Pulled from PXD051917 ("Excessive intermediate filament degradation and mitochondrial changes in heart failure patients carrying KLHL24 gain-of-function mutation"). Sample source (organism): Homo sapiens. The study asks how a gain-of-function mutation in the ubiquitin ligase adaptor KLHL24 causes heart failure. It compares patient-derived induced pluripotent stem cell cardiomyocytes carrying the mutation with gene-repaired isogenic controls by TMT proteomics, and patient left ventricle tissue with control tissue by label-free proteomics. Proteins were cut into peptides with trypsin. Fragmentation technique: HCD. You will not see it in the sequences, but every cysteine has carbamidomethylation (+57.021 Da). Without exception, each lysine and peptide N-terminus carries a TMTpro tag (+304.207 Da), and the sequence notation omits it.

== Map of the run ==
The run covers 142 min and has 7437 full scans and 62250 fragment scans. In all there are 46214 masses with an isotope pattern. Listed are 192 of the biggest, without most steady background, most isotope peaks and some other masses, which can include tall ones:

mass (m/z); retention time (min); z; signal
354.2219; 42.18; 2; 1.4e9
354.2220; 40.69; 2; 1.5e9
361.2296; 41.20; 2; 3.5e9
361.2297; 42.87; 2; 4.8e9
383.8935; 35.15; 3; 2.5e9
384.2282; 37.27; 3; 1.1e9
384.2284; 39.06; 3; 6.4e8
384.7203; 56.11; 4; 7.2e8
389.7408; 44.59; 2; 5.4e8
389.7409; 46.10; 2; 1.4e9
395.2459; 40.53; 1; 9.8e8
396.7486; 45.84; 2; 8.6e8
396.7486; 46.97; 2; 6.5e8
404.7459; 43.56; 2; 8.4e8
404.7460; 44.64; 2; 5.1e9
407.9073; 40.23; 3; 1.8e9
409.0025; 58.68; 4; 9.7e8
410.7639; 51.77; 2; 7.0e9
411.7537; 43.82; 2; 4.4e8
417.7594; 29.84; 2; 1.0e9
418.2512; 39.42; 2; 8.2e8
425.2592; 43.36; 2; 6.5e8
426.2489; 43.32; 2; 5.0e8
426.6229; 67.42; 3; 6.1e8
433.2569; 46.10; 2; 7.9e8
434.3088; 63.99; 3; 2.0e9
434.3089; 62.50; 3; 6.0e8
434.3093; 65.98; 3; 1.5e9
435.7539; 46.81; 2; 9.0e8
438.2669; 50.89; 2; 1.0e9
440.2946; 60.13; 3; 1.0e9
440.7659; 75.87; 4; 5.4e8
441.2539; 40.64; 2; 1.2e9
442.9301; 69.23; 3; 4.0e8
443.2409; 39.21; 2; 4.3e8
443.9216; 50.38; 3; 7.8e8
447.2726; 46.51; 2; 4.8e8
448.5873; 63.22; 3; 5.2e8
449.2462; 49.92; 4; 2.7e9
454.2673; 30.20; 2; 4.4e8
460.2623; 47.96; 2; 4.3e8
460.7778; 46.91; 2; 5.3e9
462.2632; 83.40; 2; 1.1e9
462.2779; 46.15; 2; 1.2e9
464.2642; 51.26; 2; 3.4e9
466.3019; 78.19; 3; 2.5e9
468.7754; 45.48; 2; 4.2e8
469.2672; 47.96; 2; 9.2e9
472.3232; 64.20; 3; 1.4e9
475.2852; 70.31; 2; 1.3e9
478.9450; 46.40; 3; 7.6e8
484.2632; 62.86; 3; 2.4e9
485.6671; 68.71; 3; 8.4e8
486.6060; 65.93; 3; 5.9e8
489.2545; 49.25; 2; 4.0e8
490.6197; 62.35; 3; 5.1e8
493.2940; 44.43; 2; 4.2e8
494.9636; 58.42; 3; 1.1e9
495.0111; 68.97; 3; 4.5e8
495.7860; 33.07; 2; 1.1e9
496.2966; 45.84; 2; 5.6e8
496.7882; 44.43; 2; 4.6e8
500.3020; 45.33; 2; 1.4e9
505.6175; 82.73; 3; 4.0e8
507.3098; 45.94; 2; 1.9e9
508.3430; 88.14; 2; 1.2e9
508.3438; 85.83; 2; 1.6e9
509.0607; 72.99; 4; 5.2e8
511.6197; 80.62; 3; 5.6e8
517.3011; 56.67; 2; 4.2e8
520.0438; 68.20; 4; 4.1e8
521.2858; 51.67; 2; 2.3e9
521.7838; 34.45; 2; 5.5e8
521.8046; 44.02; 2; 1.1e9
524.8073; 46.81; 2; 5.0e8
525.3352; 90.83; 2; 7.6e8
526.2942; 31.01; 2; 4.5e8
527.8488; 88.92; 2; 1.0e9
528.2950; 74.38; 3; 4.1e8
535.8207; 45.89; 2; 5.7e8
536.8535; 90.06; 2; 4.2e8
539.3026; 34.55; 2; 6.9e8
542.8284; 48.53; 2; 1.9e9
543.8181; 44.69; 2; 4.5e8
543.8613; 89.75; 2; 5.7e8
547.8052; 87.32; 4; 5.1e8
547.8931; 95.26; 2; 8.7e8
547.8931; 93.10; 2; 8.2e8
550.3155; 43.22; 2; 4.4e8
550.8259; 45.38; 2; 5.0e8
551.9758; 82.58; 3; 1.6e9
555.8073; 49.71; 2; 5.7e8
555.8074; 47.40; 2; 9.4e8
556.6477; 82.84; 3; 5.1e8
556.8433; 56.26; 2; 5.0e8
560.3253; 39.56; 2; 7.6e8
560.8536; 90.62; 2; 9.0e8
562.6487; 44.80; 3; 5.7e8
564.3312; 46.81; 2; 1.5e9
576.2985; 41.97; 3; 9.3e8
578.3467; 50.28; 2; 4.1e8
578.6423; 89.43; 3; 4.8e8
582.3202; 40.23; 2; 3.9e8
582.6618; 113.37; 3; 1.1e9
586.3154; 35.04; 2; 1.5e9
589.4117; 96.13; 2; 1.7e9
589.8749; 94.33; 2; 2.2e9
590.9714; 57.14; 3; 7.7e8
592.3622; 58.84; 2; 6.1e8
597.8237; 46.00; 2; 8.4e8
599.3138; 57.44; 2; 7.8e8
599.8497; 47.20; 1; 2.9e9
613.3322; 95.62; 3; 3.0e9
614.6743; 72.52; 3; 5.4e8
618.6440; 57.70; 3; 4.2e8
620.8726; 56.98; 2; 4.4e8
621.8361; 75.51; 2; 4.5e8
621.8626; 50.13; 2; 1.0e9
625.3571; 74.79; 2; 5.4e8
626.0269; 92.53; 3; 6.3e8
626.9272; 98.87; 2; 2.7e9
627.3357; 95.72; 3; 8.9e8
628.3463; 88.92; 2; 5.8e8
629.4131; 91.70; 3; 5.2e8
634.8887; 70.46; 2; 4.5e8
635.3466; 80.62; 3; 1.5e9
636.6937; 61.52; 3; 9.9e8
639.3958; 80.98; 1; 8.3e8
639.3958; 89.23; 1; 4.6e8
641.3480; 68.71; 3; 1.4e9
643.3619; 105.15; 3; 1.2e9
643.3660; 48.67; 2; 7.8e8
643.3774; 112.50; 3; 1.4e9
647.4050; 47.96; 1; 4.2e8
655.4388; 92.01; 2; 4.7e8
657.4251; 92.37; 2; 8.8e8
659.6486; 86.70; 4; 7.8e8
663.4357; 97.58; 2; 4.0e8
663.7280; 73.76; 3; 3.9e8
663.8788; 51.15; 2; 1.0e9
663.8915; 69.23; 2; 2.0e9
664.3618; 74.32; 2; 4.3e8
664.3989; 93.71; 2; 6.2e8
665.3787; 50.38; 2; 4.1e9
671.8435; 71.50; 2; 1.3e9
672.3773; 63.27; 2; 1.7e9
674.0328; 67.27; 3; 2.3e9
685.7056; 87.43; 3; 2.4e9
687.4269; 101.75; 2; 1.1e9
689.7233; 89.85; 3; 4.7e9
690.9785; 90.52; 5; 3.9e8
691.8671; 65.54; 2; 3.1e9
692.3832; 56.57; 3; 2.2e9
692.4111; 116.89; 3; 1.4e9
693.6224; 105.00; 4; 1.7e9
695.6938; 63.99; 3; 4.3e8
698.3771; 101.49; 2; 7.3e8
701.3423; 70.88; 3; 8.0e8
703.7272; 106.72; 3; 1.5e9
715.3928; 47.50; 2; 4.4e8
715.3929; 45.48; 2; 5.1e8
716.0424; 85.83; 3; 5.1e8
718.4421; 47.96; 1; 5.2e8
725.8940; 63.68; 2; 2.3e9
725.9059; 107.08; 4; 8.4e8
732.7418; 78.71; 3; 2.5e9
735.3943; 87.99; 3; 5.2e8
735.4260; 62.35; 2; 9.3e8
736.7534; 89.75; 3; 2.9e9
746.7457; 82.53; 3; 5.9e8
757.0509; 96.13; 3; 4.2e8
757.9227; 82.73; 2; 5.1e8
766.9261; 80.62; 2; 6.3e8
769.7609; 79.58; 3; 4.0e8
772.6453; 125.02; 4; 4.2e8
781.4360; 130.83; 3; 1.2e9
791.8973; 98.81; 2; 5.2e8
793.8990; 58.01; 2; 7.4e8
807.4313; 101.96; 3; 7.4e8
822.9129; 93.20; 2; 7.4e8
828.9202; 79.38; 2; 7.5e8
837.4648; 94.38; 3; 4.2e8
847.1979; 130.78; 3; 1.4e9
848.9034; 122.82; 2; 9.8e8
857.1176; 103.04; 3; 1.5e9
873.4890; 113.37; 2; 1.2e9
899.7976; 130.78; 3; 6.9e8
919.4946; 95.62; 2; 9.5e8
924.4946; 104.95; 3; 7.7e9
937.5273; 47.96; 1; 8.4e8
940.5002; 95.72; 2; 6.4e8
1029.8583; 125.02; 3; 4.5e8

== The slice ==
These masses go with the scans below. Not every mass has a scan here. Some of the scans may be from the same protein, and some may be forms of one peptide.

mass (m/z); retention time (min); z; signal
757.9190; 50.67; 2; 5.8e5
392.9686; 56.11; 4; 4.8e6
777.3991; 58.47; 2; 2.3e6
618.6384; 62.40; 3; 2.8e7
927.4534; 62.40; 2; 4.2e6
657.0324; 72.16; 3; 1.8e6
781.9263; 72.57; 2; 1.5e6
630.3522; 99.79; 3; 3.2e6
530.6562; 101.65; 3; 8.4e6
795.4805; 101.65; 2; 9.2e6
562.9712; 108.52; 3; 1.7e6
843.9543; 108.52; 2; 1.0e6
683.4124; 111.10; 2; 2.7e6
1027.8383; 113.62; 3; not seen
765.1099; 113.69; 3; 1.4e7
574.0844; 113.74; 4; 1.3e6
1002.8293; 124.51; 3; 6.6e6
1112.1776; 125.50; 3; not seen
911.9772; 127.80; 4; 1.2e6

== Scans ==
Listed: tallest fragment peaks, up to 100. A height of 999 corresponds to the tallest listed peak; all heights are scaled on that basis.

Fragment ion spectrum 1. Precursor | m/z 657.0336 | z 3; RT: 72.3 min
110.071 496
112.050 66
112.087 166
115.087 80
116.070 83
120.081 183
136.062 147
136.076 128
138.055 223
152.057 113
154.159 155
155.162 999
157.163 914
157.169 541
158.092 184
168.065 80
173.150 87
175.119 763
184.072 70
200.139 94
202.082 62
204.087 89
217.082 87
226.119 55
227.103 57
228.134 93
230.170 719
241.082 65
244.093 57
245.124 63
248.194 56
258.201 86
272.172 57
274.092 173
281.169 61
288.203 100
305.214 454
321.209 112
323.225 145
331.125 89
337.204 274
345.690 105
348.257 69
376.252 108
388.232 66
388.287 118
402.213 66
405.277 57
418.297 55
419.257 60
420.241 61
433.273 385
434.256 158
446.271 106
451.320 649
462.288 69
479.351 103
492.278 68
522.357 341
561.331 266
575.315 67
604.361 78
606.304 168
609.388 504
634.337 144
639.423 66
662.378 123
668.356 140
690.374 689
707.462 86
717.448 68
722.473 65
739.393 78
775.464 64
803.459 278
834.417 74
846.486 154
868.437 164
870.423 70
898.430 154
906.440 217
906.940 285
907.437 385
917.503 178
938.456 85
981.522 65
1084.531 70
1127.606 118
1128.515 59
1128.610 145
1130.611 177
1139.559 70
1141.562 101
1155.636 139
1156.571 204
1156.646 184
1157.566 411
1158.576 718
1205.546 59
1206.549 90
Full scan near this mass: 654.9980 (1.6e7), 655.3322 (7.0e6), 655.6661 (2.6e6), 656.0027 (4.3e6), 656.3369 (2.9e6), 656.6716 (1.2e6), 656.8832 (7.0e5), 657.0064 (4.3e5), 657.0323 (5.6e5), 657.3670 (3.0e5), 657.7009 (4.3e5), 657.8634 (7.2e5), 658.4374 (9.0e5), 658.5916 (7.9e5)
ID: QQEINSENLSAK
How sure: confident
Peaks accounted for: 305.214 is whole tag, 405.277 is a1, 433.273 is b1, 451.320 is y1, 522.357 is y2, 561.331 is b2, 609.388 is y3, 662.378 is a3, 690.374 is b3, 722.473 is y4, 775.464 is a4, 803.459 is b4, 917.503 is b5

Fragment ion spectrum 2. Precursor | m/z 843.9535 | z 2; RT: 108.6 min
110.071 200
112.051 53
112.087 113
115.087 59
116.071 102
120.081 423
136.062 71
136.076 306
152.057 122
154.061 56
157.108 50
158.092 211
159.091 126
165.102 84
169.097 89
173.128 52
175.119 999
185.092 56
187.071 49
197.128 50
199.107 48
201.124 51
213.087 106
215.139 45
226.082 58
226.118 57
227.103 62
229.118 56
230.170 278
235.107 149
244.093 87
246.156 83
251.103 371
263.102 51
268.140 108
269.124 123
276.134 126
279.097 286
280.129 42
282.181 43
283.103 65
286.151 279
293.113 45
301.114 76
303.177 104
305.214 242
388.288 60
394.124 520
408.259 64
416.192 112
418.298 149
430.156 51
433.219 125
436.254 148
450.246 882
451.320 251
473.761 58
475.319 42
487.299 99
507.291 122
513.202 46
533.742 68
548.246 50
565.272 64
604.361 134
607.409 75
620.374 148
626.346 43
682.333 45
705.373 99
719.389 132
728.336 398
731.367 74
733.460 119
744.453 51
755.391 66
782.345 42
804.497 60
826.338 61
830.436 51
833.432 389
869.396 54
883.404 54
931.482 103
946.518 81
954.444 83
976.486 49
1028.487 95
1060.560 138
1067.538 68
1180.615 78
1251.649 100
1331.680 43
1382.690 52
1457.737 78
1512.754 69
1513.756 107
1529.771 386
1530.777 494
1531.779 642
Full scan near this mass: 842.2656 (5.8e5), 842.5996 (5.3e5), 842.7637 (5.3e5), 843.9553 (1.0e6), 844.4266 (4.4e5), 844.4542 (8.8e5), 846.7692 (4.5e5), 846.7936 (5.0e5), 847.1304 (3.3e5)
ID: MALLASNSCFIR
How sure: confident
Peaks accounted for: 112.087 is immonium R-NH3, 120.081 is immonium F, 157.108 is y1-H2O, 158.092 is y1-NH3, 175.119 is y1, 305.214 is whole tag, 408.259 is a1, 436.254 is b1, 507.291 is b2, 620.374 is b3, 682.333 is y5, 733.460 is b4, 804.497 is b5, 883.404 is y7, 954.444 is y8, 1067.538 is y9, 1180.615 is y10, 1251.649 is y11

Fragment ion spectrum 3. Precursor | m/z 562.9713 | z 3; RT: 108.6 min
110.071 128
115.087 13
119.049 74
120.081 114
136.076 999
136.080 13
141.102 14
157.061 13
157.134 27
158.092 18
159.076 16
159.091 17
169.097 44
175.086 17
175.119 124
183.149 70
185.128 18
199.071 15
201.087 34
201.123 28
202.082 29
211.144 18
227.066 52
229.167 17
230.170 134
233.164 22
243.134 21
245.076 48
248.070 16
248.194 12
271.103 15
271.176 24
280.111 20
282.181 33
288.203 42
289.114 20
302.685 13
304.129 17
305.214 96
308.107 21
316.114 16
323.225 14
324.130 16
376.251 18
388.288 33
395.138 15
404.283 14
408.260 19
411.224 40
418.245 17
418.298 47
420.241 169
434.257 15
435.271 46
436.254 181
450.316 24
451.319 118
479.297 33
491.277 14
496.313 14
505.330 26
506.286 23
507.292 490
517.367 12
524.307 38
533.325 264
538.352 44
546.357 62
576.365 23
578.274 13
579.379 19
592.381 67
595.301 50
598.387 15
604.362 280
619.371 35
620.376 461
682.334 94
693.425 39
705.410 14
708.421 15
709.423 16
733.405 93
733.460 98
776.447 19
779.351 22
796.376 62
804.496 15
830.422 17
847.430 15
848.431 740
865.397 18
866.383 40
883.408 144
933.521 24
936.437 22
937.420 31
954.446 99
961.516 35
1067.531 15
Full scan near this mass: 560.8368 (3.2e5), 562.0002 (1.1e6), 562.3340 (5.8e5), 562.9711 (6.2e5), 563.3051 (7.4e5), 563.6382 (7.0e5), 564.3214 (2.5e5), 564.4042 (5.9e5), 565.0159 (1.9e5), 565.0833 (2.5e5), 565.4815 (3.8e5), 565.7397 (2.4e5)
The same neutral mass as scan 2, in a different charge state and at about the same time. Recurring here: that scan's b3, b4, b5, y1, y5, y7, y8 and y9.
ID: MALLASNSCFIR
How sure: confident
Peaks accounted for: 120.081 is immonium F, 158.092 is y1-NH3, 175.119 is y1, 271.103 is internal-SNS-H2O, 271.176 is y2-NH3, 288.203 is y2, 289.114 is internal-SNS, 305.214 is whole tag, 395.138 is internal-SCF, 408.260 is a1, 418.245 is y3-NH3, 435.271 is y3, 436.254 is b1, 479.297 is a2, 507.292 is b2, 578.274 is y4-NH3, 592.381 is a3, 595.301 is y4, 620.376 is b3, 682.334 is y5, 733.460 is b4, 779.351 is y6-NH3, 796.376 is y6, 804.496 is b5, 865.397 is y7-H2O, 866.383 is y7-NH3, 883.408 is y7, 936.437 is y8-H2O, 937.420 is y8-NH3, 954.446 is y8, 1067.531 is y9

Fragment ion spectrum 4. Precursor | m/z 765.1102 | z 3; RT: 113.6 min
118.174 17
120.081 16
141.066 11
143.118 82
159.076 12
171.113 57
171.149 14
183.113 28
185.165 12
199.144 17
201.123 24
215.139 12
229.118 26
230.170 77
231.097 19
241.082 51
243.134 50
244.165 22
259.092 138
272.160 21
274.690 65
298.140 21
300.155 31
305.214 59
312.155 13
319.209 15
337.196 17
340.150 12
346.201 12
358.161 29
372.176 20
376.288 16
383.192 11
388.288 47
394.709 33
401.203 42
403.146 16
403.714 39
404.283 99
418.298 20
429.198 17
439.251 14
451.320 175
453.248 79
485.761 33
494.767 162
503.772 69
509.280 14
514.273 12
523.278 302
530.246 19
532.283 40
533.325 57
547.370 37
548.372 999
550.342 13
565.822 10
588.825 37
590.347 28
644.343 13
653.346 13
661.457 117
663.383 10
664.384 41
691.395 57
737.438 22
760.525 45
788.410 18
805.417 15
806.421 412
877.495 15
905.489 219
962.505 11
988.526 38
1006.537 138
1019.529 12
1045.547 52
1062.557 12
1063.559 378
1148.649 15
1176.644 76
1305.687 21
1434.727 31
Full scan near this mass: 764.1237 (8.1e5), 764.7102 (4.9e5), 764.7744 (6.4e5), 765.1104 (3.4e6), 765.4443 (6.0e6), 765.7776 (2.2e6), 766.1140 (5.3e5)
ID: VEGTDVTGIEEVVIPK
How sure: confident
Peaks accounted for: 141.066 is internal-GT-H2O, 143.118 is internal-GI-CO, 159.076 is internal-GT, 171.113 is internal-GI, 171.149 is internal-VV-CO, 183.113 is internal-VT-H2O, 199.144 is internal-VV, 201.123 is internal-VT, 215.139 is internal-IE-CO, 229.118 is internal-EV, 231.097 is internal-EE-CO, 241.082 is internal-EE-H2O, 243.134 is internal-IE, 259.092 is internal-EE, 272.160 is internal-TGI, 274.690 is y2++, 300.155 is internal-GIE, 305.214 is whole tag, 340.150 is internal-EEV-H2O, 358.161 is internal-EEV, 372.176 is internal-IEE, 376.288 is a1, 401.203 is internal-TGIE, 403.146 is internal-EGTD, 404.283 is b1, 429.198 is internal-GIEE, 451.320 is y1, 533.325 is b2, 548.372 is y2, 550.342 is y7-H2O++, 590.347 is b3, 661.457 is y3, 691.395 is b4, 760.525 is y4, 788.410 is b5-H2O, 806.421 is b5, 877.495 is a6, 905.489 is b6, 988.526 is b7-H2O, 1006.537 is b7, 1045.547 is b8-H2O, 1063.559 is b8, 1148.649 is a9, 1176.644 is b9, 1305.687 is b10, 1434.727 is b11

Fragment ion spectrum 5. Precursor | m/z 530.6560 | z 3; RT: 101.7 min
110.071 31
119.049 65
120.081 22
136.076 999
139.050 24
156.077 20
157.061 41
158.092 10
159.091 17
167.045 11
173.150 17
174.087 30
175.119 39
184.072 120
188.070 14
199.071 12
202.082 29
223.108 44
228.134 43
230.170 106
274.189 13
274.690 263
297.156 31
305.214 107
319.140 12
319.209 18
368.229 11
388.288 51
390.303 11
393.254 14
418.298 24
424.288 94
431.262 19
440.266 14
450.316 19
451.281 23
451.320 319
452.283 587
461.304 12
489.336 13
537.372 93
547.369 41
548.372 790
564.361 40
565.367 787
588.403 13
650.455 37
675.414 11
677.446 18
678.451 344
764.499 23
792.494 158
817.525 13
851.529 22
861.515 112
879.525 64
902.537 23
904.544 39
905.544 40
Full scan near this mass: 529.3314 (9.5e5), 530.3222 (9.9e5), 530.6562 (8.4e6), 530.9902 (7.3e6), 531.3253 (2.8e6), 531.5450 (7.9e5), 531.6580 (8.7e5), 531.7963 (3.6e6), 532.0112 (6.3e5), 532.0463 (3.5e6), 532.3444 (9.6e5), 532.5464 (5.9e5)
ID: FIINSYPK
How sure: confident
Peaks accounted for: 120.081 is immonium F, 136.076 is immonium Y, 174.087 is internal-NS-CO, 184.072 is internal-NS-H2O, 202.082 is internal-NS, 228.134 is internal-IN, 274.690 is y2++, 305.214 is whole tag, 424.288 is a1, 451.320 is y1, 452.283 is b1, 537.372 is a2, 548.372 is y2, 565.367 is b2, 650.455 is a3, 678.451 is b3, 764.499 is a4, 792.494 is b4, 851.529 is a5, 861.515 is b5-H2O, 879.525 is b5

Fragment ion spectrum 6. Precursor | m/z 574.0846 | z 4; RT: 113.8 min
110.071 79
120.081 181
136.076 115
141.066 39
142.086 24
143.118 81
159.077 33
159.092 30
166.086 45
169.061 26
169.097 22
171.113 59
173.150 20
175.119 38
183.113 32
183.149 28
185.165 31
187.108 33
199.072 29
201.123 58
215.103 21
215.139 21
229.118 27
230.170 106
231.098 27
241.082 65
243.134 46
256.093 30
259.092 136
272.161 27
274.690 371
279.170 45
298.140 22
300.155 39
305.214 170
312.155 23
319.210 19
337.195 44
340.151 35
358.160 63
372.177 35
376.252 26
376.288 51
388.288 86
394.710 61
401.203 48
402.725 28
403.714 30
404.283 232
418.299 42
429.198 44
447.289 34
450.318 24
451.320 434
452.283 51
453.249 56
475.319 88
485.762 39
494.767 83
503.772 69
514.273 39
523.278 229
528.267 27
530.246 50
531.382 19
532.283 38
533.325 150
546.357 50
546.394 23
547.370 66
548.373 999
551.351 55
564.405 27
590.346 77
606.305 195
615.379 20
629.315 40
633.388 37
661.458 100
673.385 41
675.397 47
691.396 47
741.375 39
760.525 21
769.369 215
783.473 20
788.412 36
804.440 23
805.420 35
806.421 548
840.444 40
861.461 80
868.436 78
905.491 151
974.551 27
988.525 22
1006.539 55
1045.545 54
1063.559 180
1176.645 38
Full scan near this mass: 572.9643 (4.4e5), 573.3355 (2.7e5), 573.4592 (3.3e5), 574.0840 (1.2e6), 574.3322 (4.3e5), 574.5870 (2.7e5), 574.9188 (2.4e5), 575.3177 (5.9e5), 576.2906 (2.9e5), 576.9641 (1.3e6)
Same neutral mass as scan 4, in a different charge state and at about the same time. The peaks in common include that scan's b7, b8, b9, y1, y2, y2++, y3 and y4.
ID: VEGTDVTGIEEVVIPK
How sure: confident
Peaks accounted for: 141.066 is internal-GT-H2O, 143.118 is internal-GI-CO, 159.077 is internal-GT, 171.113 is internal-GI, 183.113 is internal-VT-H2O, 187.108 is internal-DV-CO, 201.123 is internal-VT, 215.103 is internal-DV, 215.139 is internal-IE-CO, 229.118 is internal-EV, 231.098 is internal-EE-CO, 241.082 is internal-EE-H2O, 243.134 is internal-IE, 259.092 is internal-EE, 272.161 is internal-TGI, 274.690 is y2++, 300.155 is internal-GIE, 305.214 is whole tag, 340.151 is internal-EEV-H2O, 358.160 is internal-EEV, 372.177 is internal-IEE, 376.288 is a1, 401.203 is internal-TGIE, 404.283 is b1, 429.198 is internal-GIEE, 451.320 is y1, 533.325 is b2, 548.373 is y2, 590.346 is b3, 661.458 is y3, 673.385 is b4-H2O, 691.396 is b4, 760.525 is y4, 788.412 is b5-H2O, 806.421 is b5, 905.491 is b6, 988.525 is b7-H2O, 1006.539 is b7, 1045.545 is b8-H2O, 1063.559 is b8, 1176.645 is b9

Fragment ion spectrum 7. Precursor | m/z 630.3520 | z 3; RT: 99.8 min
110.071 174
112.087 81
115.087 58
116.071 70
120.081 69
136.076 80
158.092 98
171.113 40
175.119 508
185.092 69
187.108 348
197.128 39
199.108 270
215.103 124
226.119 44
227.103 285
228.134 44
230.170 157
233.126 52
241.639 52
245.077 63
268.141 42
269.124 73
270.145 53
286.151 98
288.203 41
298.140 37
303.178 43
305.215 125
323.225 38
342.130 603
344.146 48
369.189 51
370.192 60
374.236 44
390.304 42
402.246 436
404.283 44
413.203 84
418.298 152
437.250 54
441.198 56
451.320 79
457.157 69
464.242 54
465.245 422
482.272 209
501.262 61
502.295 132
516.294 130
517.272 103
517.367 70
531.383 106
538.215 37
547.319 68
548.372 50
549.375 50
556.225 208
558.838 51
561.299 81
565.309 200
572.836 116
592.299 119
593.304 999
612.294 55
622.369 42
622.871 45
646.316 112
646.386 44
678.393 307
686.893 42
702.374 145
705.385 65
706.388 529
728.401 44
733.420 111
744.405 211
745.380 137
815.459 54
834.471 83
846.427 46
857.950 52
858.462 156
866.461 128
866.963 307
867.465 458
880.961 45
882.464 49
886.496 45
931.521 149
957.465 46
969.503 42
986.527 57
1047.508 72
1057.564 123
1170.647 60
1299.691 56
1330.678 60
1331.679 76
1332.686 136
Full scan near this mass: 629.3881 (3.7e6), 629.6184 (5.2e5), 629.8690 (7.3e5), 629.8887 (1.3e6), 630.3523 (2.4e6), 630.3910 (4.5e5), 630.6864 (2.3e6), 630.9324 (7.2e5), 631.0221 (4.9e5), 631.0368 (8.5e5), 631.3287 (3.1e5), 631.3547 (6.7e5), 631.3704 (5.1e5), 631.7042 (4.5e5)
ID: EREIAQLVEDVQR
How sure: confident
Peaks accounted for: 112.087 is immonium R-NH3, 158.092 is y1-NH3, 175.119 is y1, 286.151 is y2-NH3, 303.178 is y2, 305.215 is whole tag, 344.146 is internal-VED, 402.246 is y3, 516.294 is b6++, 517.272 is y4, 572.836 is b7++, 622.369 is b8++, 622.871 is b8++ M+1, 646.316 is y5, 686.893 is b9++, 702.374 is b3-NH3, 728.401 is y12++, 744.405 is b10++, 745.380 is y6, 815.459 is b4-NH3, 858.462 is y7, 886.496 is b5-NH3, 969.503 is y8-NH3, 986.527 is y8, 1057.564 is y9, 1170.647 is y10, 1299.691 is y11

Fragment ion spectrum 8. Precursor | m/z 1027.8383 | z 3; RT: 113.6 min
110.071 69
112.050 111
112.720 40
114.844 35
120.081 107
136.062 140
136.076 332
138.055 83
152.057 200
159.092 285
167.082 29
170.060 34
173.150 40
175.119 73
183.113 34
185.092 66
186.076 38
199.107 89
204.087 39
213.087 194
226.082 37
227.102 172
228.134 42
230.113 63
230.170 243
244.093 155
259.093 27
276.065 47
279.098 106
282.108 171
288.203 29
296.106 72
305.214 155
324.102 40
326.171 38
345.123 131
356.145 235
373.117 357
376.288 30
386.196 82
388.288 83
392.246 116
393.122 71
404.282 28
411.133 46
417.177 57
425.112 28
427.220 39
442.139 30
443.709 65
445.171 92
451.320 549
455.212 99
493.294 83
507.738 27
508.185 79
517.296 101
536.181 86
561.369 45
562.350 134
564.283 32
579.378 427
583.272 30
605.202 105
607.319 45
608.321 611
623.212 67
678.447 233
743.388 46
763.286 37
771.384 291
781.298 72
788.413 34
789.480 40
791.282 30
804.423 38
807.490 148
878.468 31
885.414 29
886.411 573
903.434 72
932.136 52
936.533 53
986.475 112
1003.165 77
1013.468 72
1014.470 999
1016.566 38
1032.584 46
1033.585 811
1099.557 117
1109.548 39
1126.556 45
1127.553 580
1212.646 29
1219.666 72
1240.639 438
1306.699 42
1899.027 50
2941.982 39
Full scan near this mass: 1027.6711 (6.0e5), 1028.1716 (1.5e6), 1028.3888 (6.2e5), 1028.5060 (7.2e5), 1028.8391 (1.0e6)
ID: STDYDQILPDCYSWPEEVQK
How sure: confident
Peaks accounted for: 136.076 is immonium Y, 159.092 is immonium W, 185.092 is internal-PD-CO, 199.107 is internal-PE-CO, 213.087 is internal-PD, 227.102 is internal-PE, 228.134 is internal-VQ, 244.093 is internal-DQ, 259.093 is internal-EE, 276.065 is internal-DC, 279.098 is internal-DY, 296.106 is internal-CY-CO, 305.214 is whole tag, 324.102 is internal-CY, 326.171 is internal-LPD, 356.145 is internal-PEE, 373.117 is internal-PDC, 392.246 is b1, 393.122 is internal-CYS-H2O, 411.133 is internal-CYS, 451.320 is y1, 455.212 is internal-PEEV, 493.294 is b2, 517.296 is y6++, 536.181 is internal-PDCY, 561.369 is y2-H2O, 562.350 is y2-NH3, 579.378 is y2, 583.272 is internal-PEEVQ, 608.321 is b3, 623.212 is internal-PDCYS, 678.447 is y3, 743.388 is a4, 771.384 is b4, 789.480 is y4-H2O, 807.490 is y4, 886.411 is b5, 936.533 is y5, 986.475 is a6, 1014.470 is b6, 1016.566 is y6-NH3, 1033.585 is y6, 1099.557 is a7, 1109.548 is b7-H2O, 1127.553 is b7, 1212.646 is a8, 1219.666 is y7, 1240.639 is b8, 1306.699 is y8

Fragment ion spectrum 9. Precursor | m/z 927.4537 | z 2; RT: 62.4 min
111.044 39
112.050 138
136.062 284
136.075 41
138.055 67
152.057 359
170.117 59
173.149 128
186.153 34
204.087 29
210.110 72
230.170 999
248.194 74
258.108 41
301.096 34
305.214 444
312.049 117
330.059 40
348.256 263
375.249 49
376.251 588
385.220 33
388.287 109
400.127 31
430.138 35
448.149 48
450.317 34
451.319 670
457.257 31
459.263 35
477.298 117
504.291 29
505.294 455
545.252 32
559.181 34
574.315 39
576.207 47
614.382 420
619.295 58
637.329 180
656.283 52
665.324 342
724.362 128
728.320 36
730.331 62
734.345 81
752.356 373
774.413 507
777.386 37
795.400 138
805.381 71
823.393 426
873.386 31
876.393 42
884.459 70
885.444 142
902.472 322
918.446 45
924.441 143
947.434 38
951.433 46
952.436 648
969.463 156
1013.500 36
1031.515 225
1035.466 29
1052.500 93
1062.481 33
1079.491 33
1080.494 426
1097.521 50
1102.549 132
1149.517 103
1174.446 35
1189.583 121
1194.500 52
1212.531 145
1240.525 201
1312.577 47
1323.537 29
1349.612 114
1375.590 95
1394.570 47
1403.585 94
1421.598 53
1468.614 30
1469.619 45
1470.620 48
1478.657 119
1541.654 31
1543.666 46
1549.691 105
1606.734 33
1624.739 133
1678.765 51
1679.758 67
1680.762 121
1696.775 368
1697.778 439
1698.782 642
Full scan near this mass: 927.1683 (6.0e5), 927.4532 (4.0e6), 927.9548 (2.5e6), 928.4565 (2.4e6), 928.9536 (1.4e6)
ID: AECSAEQCYK
How sure: confident
Peaks accounted for: 136.075 is immonium Y, 258.108 is internal-EQ, 305.214 is whole tag, 348.256 is a1, 376.251 is b1, 448.149 is internal-ECSA, 451.319 is y1, 477.298 is a2, 505.294 is b2, 614.382 is y2, 637.329 is a3, 665.324 is b3, 724.362 is a4, 734.345 is b4-H2O, 752.356 is b4, 774.413 is y3, 795.400 is a5, 805.381 is b5-H2O, 823.393 is b5, 884.459 is y4-H2O, 885.444 is y4-NH3, 902.472 is y4, 918.446 is precursor-H2O++, 924.441 is a6, 952.436 is b6, 1013.500 is y5-H2O, 1031.515 is y5, 1052.500 is a7, 1062.481 is b7-H2O, 1080.494 is b7, 1102.549 is y6, 1189.583 is y7, 1212.531 is a8, 1240.525 is b8, 1349.612 is y8, 1375.590 is a9, 1403.585 is b9, 1478.657 is y9

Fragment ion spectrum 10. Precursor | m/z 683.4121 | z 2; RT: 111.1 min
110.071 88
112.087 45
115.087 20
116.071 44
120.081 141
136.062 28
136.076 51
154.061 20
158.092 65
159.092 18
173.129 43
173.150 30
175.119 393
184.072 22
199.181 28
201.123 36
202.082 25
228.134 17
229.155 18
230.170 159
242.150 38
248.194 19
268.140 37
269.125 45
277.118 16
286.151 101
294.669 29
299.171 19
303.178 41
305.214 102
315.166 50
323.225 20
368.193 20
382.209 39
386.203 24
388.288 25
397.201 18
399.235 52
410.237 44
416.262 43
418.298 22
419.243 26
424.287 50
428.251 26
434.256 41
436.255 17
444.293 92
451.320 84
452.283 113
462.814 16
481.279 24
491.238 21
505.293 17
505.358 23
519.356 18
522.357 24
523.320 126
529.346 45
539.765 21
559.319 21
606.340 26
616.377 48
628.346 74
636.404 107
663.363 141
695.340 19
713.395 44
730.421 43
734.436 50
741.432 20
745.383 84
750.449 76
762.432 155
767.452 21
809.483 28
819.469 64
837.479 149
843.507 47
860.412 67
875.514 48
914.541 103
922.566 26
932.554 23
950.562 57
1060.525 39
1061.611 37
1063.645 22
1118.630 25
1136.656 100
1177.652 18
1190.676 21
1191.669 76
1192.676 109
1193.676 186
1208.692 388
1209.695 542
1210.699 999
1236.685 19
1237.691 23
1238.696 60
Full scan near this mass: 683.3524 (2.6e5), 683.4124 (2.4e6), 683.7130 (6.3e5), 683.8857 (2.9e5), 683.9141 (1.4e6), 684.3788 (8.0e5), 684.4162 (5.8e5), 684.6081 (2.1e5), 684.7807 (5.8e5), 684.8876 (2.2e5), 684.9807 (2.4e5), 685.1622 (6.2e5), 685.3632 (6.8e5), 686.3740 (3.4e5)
ID: FALNSLLQR
How sure: confident
Peaks accounted for: 112.087 is immonium R-NH3, 120.081 is immonium F, 158.092 is y1-NH3, 175.119 is y1, 286.151 is y2-NH3, 299.171 is internal-ALN, 303.178 is y2, 305.214 is whole tag, 315.166 is internal-LNS, 386.203 is internal-ALNS, 399.235 is y3-NH3, 416.262 is y3, 424.287 is a1, 428.251 is internal-LNSL, 452.283 is b1, 523.320 is b2, 529.346 is y4, 616.377 is y5, 636.404 is b3, 713.395 is y6-NH3, 730.421 is y6, 750.449 is b4, 809.483 is a5, 819.469 is b5-H2O, 837.479 is b5, 843.507 is y7, 914.541 is y8, 922.566 is a6, 932.554 is b6-H2O, 950.562 is b6, 1063.645 is b7
Likely interfering peptide: EATGVLLSIDGEDGIVR, 3+, precursor 683.38. Ions: 444.293 is y4, 505.293 is b2, 559.319 is y5, 606.340 is b3, 663.363 is b4, 745.383 is y7, 762.432 is b5, 860.412 is y8, 875.514 is b6, 1060.525 is y10

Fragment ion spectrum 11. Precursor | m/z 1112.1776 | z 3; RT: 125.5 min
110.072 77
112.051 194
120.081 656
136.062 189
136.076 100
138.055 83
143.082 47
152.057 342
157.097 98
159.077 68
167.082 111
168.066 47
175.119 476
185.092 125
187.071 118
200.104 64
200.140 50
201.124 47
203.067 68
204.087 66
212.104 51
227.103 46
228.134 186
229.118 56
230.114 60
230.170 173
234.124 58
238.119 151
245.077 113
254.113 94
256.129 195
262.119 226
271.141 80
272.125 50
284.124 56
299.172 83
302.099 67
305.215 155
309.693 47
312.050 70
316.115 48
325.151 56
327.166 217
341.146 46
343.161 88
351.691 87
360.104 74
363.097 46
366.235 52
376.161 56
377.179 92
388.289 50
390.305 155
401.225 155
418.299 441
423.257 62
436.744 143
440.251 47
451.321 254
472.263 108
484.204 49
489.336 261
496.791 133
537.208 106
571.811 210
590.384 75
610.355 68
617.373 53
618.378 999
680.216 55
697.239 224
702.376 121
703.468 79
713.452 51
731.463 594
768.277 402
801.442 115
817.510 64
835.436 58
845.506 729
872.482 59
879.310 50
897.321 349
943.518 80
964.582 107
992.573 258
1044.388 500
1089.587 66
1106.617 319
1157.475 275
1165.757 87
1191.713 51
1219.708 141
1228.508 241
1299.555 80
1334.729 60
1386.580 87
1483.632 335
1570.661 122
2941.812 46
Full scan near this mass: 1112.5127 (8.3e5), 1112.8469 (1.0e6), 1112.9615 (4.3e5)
ID: IAEINFNIDADEDSPSAALFEACCSDR
How sure: confident
Peaks accounted for: 120.081 is immonium F, 143.082 is internal-AA, 157.097 is internal-SP-CO, 159.077 is internal-SA, 167.082 is internal-SP-H2O, 175.119 is y1, 185.092 is internal-SP, 187.071 is internal-DA, 200.140 is internal-IN-CO, 201.124 is internal-ID-CO, 203.067 is internal-DS, 212.104 is internal-SAA-H2O, 228.134 is internal-IN, 229.118 is internal-ID, 230.114 is internal-SAA, 234.124 is internal-NF-CO, 238.119 is internal-PSA-H2O, 245.077 is internal-DE, 254.113 is internal-SPS-H2O, 256.129 is internal-PSA, 262.119 is internal-NF, 272.125 is internal-SPS, 302.099 is internal-DAD, 305.215 is whole tag, 316.115 is internal-ADE, 327.166 is internal-PSAA, 343.161 is internal-NID, 360.104 is internal-DED, 363.097 is internal-CSD, 376.161 is internal-NFN, 377.179 is y3, 390.305 is a1, 418.299 is b1, 440.251 is internal-PSAAL, 489.336 is b2, 537.208 is y4, 590.384 is a3, 618.378 is b3, 680.216 is y5-NH3, 697.239 is y5, 703.468 is a4, 713.452 is b4-H2O, 731.463 is b4, 768.277 is y6, 817.510 is a5, 845.506 is b5, 879.310 is y7-H2O, 897.321 is y7, 964.582 is a6, 992.573 is b6, 1044.388 is y8, 1089.587 is b7-NH3, 1106.617 is b7, 1157.475 is y9, 1191.713 is a8, 1219.708 is b8, 1228.508 is y10, 1299.555 is y11, 1334.729 is b9, 1386.580 is y12, 1483.632 is y13, 1570.661 is y14

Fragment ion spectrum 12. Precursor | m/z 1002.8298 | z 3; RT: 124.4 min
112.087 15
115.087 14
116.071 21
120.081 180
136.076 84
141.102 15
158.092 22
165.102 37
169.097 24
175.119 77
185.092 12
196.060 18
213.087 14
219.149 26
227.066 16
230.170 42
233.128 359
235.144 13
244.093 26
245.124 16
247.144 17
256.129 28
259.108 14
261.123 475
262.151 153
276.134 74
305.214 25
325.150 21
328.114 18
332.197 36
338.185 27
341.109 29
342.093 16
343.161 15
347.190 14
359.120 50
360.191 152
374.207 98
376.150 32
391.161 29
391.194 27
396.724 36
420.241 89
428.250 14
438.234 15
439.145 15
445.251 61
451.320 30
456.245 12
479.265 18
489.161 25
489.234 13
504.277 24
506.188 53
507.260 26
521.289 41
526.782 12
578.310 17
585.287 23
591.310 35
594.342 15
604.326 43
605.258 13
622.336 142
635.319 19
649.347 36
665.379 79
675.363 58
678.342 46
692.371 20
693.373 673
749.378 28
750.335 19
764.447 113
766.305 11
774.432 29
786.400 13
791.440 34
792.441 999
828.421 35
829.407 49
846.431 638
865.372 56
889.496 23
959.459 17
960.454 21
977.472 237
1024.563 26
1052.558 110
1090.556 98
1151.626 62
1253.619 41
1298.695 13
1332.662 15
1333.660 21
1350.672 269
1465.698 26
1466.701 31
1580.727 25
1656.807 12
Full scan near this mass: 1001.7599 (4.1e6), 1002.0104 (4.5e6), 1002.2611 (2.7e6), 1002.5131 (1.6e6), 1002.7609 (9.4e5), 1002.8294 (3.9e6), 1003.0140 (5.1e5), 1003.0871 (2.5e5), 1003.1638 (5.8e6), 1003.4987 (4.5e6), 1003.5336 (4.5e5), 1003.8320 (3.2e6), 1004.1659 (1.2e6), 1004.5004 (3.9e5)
ID: DTTAVPYVFQDDPYLMPASSLESR
How sure: confident
Peaks accounted for: 112.087 is immonium R-NH3, 120.081 is immonium F, 136.076 is immonium Y, 141.102 is internal-PA-CO, 158.092 is y1-NH3, 169.097 is internal-PA, 175.119 is y1, 185.092 is internal-DP-CO, 213.087 is internal-DP, 219.149 is internal-VF-CO, 233.128 is internal-PY-CO, 244.093 is internal-QD, 245.124 is y2-NH3, 247.144 is internal-VF, 256.129 is internal-PAS, 261.123 is internal-PY, 262.151 is y2, 276.134 is internal-FQ, 305.214 is whole tag, 328.114 is internal-DDP, 343.161 is internal-PASS, 359.120 is internal-QDD, 360.191 is internal-VPY, 374.207 is internal-PYL, 376.150 is internal-DPY, 391.161 is internal-FQD, 391.194 is y3, 420.241 is b1, 456.245 is internal-PASSL, 489.234 is internal-DPYL, 504.277 is y4, 506.188 is internal-FQDD, 507.260 is internal-PYVF, 521.289 is b2, 585.287 is internal-PASSLE, 591.310 is y5, 594.342 is a3, 604.326 is b3-H2O, 622.336 is b3, 635.319 is internal-PYVFQ, 665.379 is a4, 675.363 is b4-H2O, 678.342 is y6, 693.373 is b4, 749.378 is y7, 764.447 is a5, 774.432 is b5-H2O, 792.441 is b5, 828.421 is y8-H2O, 829.407 is y8-NH3, 846.431 is y8, 889.496 is b6, 959.459 is y9-H2O, 960.454 is y9-NH3, 977.472 is y9, 1024.563 is a7, 1052.558 is b7, 1090.556 is y10, 1151.626 is b8, 1253.619 is y11, 1298.695 is b9, 1332.662 is y12-H2O, 1333.660 is y12-H2O M+1, 1350.672 is y12, 1465.698 is y13, 1466.701 is y13 M+1, 1580.727 is y14, 1656.807 is b12

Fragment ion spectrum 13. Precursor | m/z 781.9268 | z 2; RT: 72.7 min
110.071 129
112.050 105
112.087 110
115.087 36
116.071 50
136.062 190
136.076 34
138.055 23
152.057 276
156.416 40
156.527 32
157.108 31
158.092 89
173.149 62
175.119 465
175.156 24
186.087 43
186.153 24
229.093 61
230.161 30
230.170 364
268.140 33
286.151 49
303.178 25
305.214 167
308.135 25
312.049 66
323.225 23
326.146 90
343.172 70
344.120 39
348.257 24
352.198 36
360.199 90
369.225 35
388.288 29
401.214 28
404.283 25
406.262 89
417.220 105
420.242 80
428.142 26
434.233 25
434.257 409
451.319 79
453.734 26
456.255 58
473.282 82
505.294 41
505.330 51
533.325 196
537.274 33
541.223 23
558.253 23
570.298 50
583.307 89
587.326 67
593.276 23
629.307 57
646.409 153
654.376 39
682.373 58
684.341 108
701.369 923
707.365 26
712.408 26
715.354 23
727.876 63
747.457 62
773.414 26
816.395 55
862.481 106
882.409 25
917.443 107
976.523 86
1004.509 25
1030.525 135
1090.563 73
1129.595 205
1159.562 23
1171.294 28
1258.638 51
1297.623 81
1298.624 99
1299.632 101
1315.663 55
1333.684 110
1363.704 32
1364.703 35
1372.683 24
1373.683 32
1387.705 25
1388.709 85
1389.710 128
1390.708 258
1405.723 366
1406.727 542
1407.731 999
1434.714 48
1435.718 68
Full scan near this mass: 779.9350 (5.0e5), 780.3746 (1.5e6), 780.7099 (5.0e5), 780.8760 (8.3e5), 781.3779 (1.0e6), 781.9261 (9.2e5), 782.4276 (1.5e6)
ID: EVLTDNNLGQR
How sure: confident
Peaks accounted for: 112.087 is immonium R-NH3, 157.108 is y1-H2O, 158.092 is y1-NH3, 175.119 is y1, 286.151 is y2-NH3, 303.178 is y2, 305.214 is whole tag, 343.172 is y3-NH3, 344.120 is internal-DNN, 360.199 is y3, 406.262 is a1, 434.257 is b1, 456.255 is y4-NH3, 473.282 is y4, 505.330 is a2, 533.325 is b2, 570.298 is y5-NH3, 587.326 is y5, 646.409 is b3, 684.341 is y6-NH3, 701.369 is y6, 747.457 is b4, 773.414 is precursor-NH3++, 816.395 is y7, 862.481 is b5, 917.443 is y8, 976.523 is b6, 1030.525 is y9, 1090.563 is b7, 1129.595 is y10

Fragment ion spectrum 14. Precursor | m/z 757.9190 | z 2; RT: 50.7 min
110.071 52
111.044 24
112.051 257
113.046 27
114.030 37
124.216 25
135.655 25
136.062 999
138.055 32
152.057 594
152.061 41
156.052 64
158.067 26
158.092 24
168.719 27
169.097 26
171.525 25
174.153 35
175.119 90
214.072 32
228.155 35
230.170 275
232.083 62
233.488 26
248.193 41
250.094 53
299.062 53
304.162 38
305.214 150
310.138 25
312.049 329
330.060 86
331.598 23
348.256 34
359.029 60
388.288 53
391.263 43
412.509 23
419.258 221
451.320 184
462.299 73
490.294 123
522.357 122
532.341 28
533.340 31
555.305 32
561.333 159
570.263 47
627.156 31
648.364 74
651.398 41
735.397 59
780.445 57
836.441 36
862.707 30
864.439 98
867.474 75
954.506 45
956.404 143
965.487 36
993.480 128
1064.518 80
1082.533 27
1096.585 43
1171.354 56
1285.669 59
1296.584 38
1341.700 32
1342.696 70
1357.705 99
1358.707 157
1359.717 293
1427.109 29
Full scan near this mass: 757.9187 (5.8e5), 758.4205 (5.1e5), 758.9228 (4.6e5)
ID: NAASSEEAK
How sure: confident
Peaks accounted for: 305.214 is whole tag, 391.263 is a1, 419.258 is b1, 451.320 is y1, 462.299 is a2, 490.294 is b2, 522.357 is y2, 533.340 is a3, 561.333 is b3, 648.364 is b4, 651.398 is y3, 735.397 is b5, 780.445 is y4, 836.441 is a6, 864.439 is b6, 867.474 is y5, 954.506 is y6, 965.487 is a7, 993.480 is b7, 1064.518 is b8, 1096.585 is y8

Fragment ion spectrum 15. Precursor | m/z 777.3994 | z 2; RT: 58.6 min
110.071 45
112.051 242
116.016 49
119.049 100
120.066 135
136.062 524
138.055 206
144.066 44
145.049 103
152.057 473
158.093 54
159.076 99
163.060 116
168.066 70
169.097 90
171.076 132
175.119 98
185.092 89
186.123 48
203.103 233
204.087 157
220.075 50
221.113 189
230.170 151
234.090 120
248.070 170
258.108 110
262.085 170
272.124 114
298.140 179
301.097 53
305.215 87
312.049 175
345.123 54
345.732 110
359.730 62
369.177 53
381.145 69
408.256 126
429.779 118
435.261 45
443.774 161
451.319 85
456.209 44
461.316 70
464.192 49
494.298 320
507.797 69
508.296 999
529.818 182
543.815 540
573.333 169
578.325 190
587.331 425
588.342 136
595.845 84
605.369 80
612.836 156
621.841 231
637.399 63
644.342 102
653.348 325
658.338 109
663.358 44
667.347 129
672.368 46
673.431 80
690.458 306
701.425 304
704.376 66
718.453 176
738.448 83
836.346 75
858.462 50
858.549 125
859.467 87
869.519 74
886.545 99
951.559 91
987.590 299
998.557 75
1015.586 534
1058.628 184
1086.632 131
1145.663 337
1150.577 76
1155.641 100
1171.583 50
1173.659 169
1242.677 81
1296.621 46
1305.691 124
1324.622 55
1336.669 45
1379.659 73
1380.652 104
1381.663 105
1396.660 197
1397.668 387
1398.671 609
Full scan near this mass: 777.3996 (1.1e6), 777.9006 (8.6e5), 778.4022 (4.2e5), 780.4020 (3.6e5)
ID: RGSLPAEASCTT
How sure: confident
Peaks accounted for: 120.066 is y1, 203.103 is y2-H2O, 221.113 is y2, 272.124 is internal-AEA, 298.140 is internal-PAE, 305.215 is whole tag, 369.177 is internal-PAEA, 381.145 is y3, 435.261 is b6-NH3++, 443.774 is b6++, 456.209 is internal-PAEAS, 461.316 is b1, 508.296 is b7++, 543.815 is b8++, 578.325 is b9-H2O++, 587.331 is b9++, 588.342 is b3-NH3, 605.369 is b3, 658.338 is b10-H2O++, 667.347 is b10++, 690.458 is a4, 701.425 is b4-NH3, 718.453 is b4, 836.346 is y8, 858.549 is a6, 869.519 is b6-NH3, 886.545 is b6, 987.590 is a7, 998.557 is b7-NH3, 1015.586 is b7, 1058.628 is a8, 1086.632 is b8, 1145.663 is a9, 1155.641 is b9-H2O, 1173.659 is b9

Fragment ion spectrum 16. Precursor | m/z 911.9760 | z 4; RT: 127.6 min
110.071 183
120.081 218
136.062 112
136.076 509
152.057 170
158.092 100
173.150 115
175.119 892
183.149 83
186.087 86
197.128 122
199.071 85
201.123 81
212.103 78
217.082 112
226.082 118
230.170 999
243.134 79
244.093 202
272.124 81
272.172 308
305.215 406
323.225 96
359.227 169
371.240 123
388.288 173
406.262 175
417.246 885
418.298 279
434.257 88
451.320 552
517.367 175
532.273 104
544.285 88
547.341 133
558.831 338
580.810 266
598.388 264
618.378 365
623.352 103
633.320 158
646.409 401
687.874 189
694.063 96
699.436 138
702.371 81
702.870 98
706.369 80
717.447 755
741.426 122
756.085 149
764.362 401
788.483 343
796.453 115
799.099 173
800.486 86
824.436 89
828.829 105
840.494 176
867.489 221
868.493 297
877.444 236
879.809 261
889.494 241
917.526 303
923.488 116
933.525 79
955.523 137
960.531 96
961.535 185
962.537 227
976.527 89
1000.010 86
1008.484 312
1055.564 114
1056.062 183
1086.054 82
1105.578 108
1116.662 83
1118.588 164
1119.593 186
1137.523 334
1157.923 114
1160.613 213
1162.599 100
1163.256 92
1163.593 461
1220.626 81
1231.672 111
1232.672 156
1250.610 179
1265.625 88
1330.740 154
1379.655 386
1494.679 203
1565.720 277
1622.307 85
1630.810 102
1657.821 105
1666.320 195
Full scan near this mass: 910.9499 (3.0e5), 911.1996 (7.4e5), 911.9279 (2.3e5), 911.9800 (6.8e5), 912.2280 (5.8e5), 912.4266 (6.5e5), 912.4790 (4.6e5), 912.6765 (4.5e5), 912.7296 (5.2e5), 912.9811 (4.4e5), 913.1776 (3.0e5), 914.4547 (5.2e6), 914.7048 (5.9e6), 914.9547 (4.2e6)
ID: TKYDEETTAKADEIEMIMTDLER
How sure: confident
Peaks accounted for: 136.076 is immonium Y, 158.092 is y1-NH3, 175.119 is y1, 305.215 is whole tag, 406.262 is b1, 417.246 is y3, 532.273 is y4, 558.831 is b4++, 623.352 is b5++, 633.320 is y5, 687.874 is b6++, 694.063 is b10+++, 756.085 is b12+++, 764.362 is y6, 799.099 is b13+++, 824.436 is b9++, 877.444 is y7, 879.809 is b15+++, 923.488 is b16+++, 1008.484 is y8, 1116.662 is b4, 1137.523 is y9, 1250.610 is y10, 1379.655 is y11, 1494.679 is y12, 1565.720 is y13

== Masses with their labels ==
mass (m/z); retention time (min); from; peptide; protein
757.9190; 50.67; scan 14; NAASSEEAK; CUX1
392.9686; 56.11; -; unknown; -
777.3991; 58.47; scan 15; RGSLPAEASCTT; SYNPO
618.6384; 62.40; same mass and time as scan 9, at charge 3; AECSAEQCYK; ME1
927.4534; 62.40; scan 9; AECSAEQCYK; ME1
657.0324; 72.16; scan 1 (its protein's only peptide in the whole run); QQEINSENLSAK; NAA16 (rests on one peptide)
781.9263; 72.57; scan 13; EVLTDNNLGQR; CUX1 (or a close relative)
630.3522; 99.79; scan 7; EREIAQLVEDVQR; CUX1
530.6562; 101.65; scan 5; FIINSYPK; PTCD3
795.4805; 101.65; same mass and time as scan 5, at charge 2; FIINSYPK; PTCD3
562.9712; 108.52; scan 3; MALLASNSCFIR; FRG1
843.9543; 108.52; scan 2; MALLASNSCFIR; FRG1
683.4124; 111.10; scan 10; FALNSLLQR; CUX1
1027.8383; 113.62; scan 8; STDYDQILPDCYSWPEEVQK; ME1
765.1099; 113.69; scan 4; VEGTDVTGIEEVVIPK; PTCD3
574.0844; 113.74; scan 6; VEGTDVTGIEEVVIPK; PTCD3
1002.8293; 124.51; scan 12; DTTAVPYVFQDDPYLMPASSLESR; PTCD3
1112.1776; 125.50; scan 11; IAEINFNIDADEDSPSAALFEACCSDR; PPP6R2
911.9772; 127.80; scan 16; TKYDEETTAKADEIEMIMTDLER; CUX1

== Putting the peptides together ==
- Scans 4, 5, 6 and 12: 3 peptides of Small ribosomal subunit protein mS39 (PTCD3, Q96EY7). These scans cover residues 46-61, 81-104 and 119-126 of its 689 residues.
- Scans 7, 10, 13, 14 and 16: 5 peptides of Homeobox protein cut-like 1 (CUX1, P39880). These scans cover residues 216-238, 296-308, 478-486, 834-842 and 1137-1147 of its 1505 residues. 1 of the peptides could also come from a close relative.
- Scans 8 and 9: 2 peptides of NADP-dependent malic enzyme (ME1, P48163). These scans cover residues 413-422 and 546-565 of its 572 residues.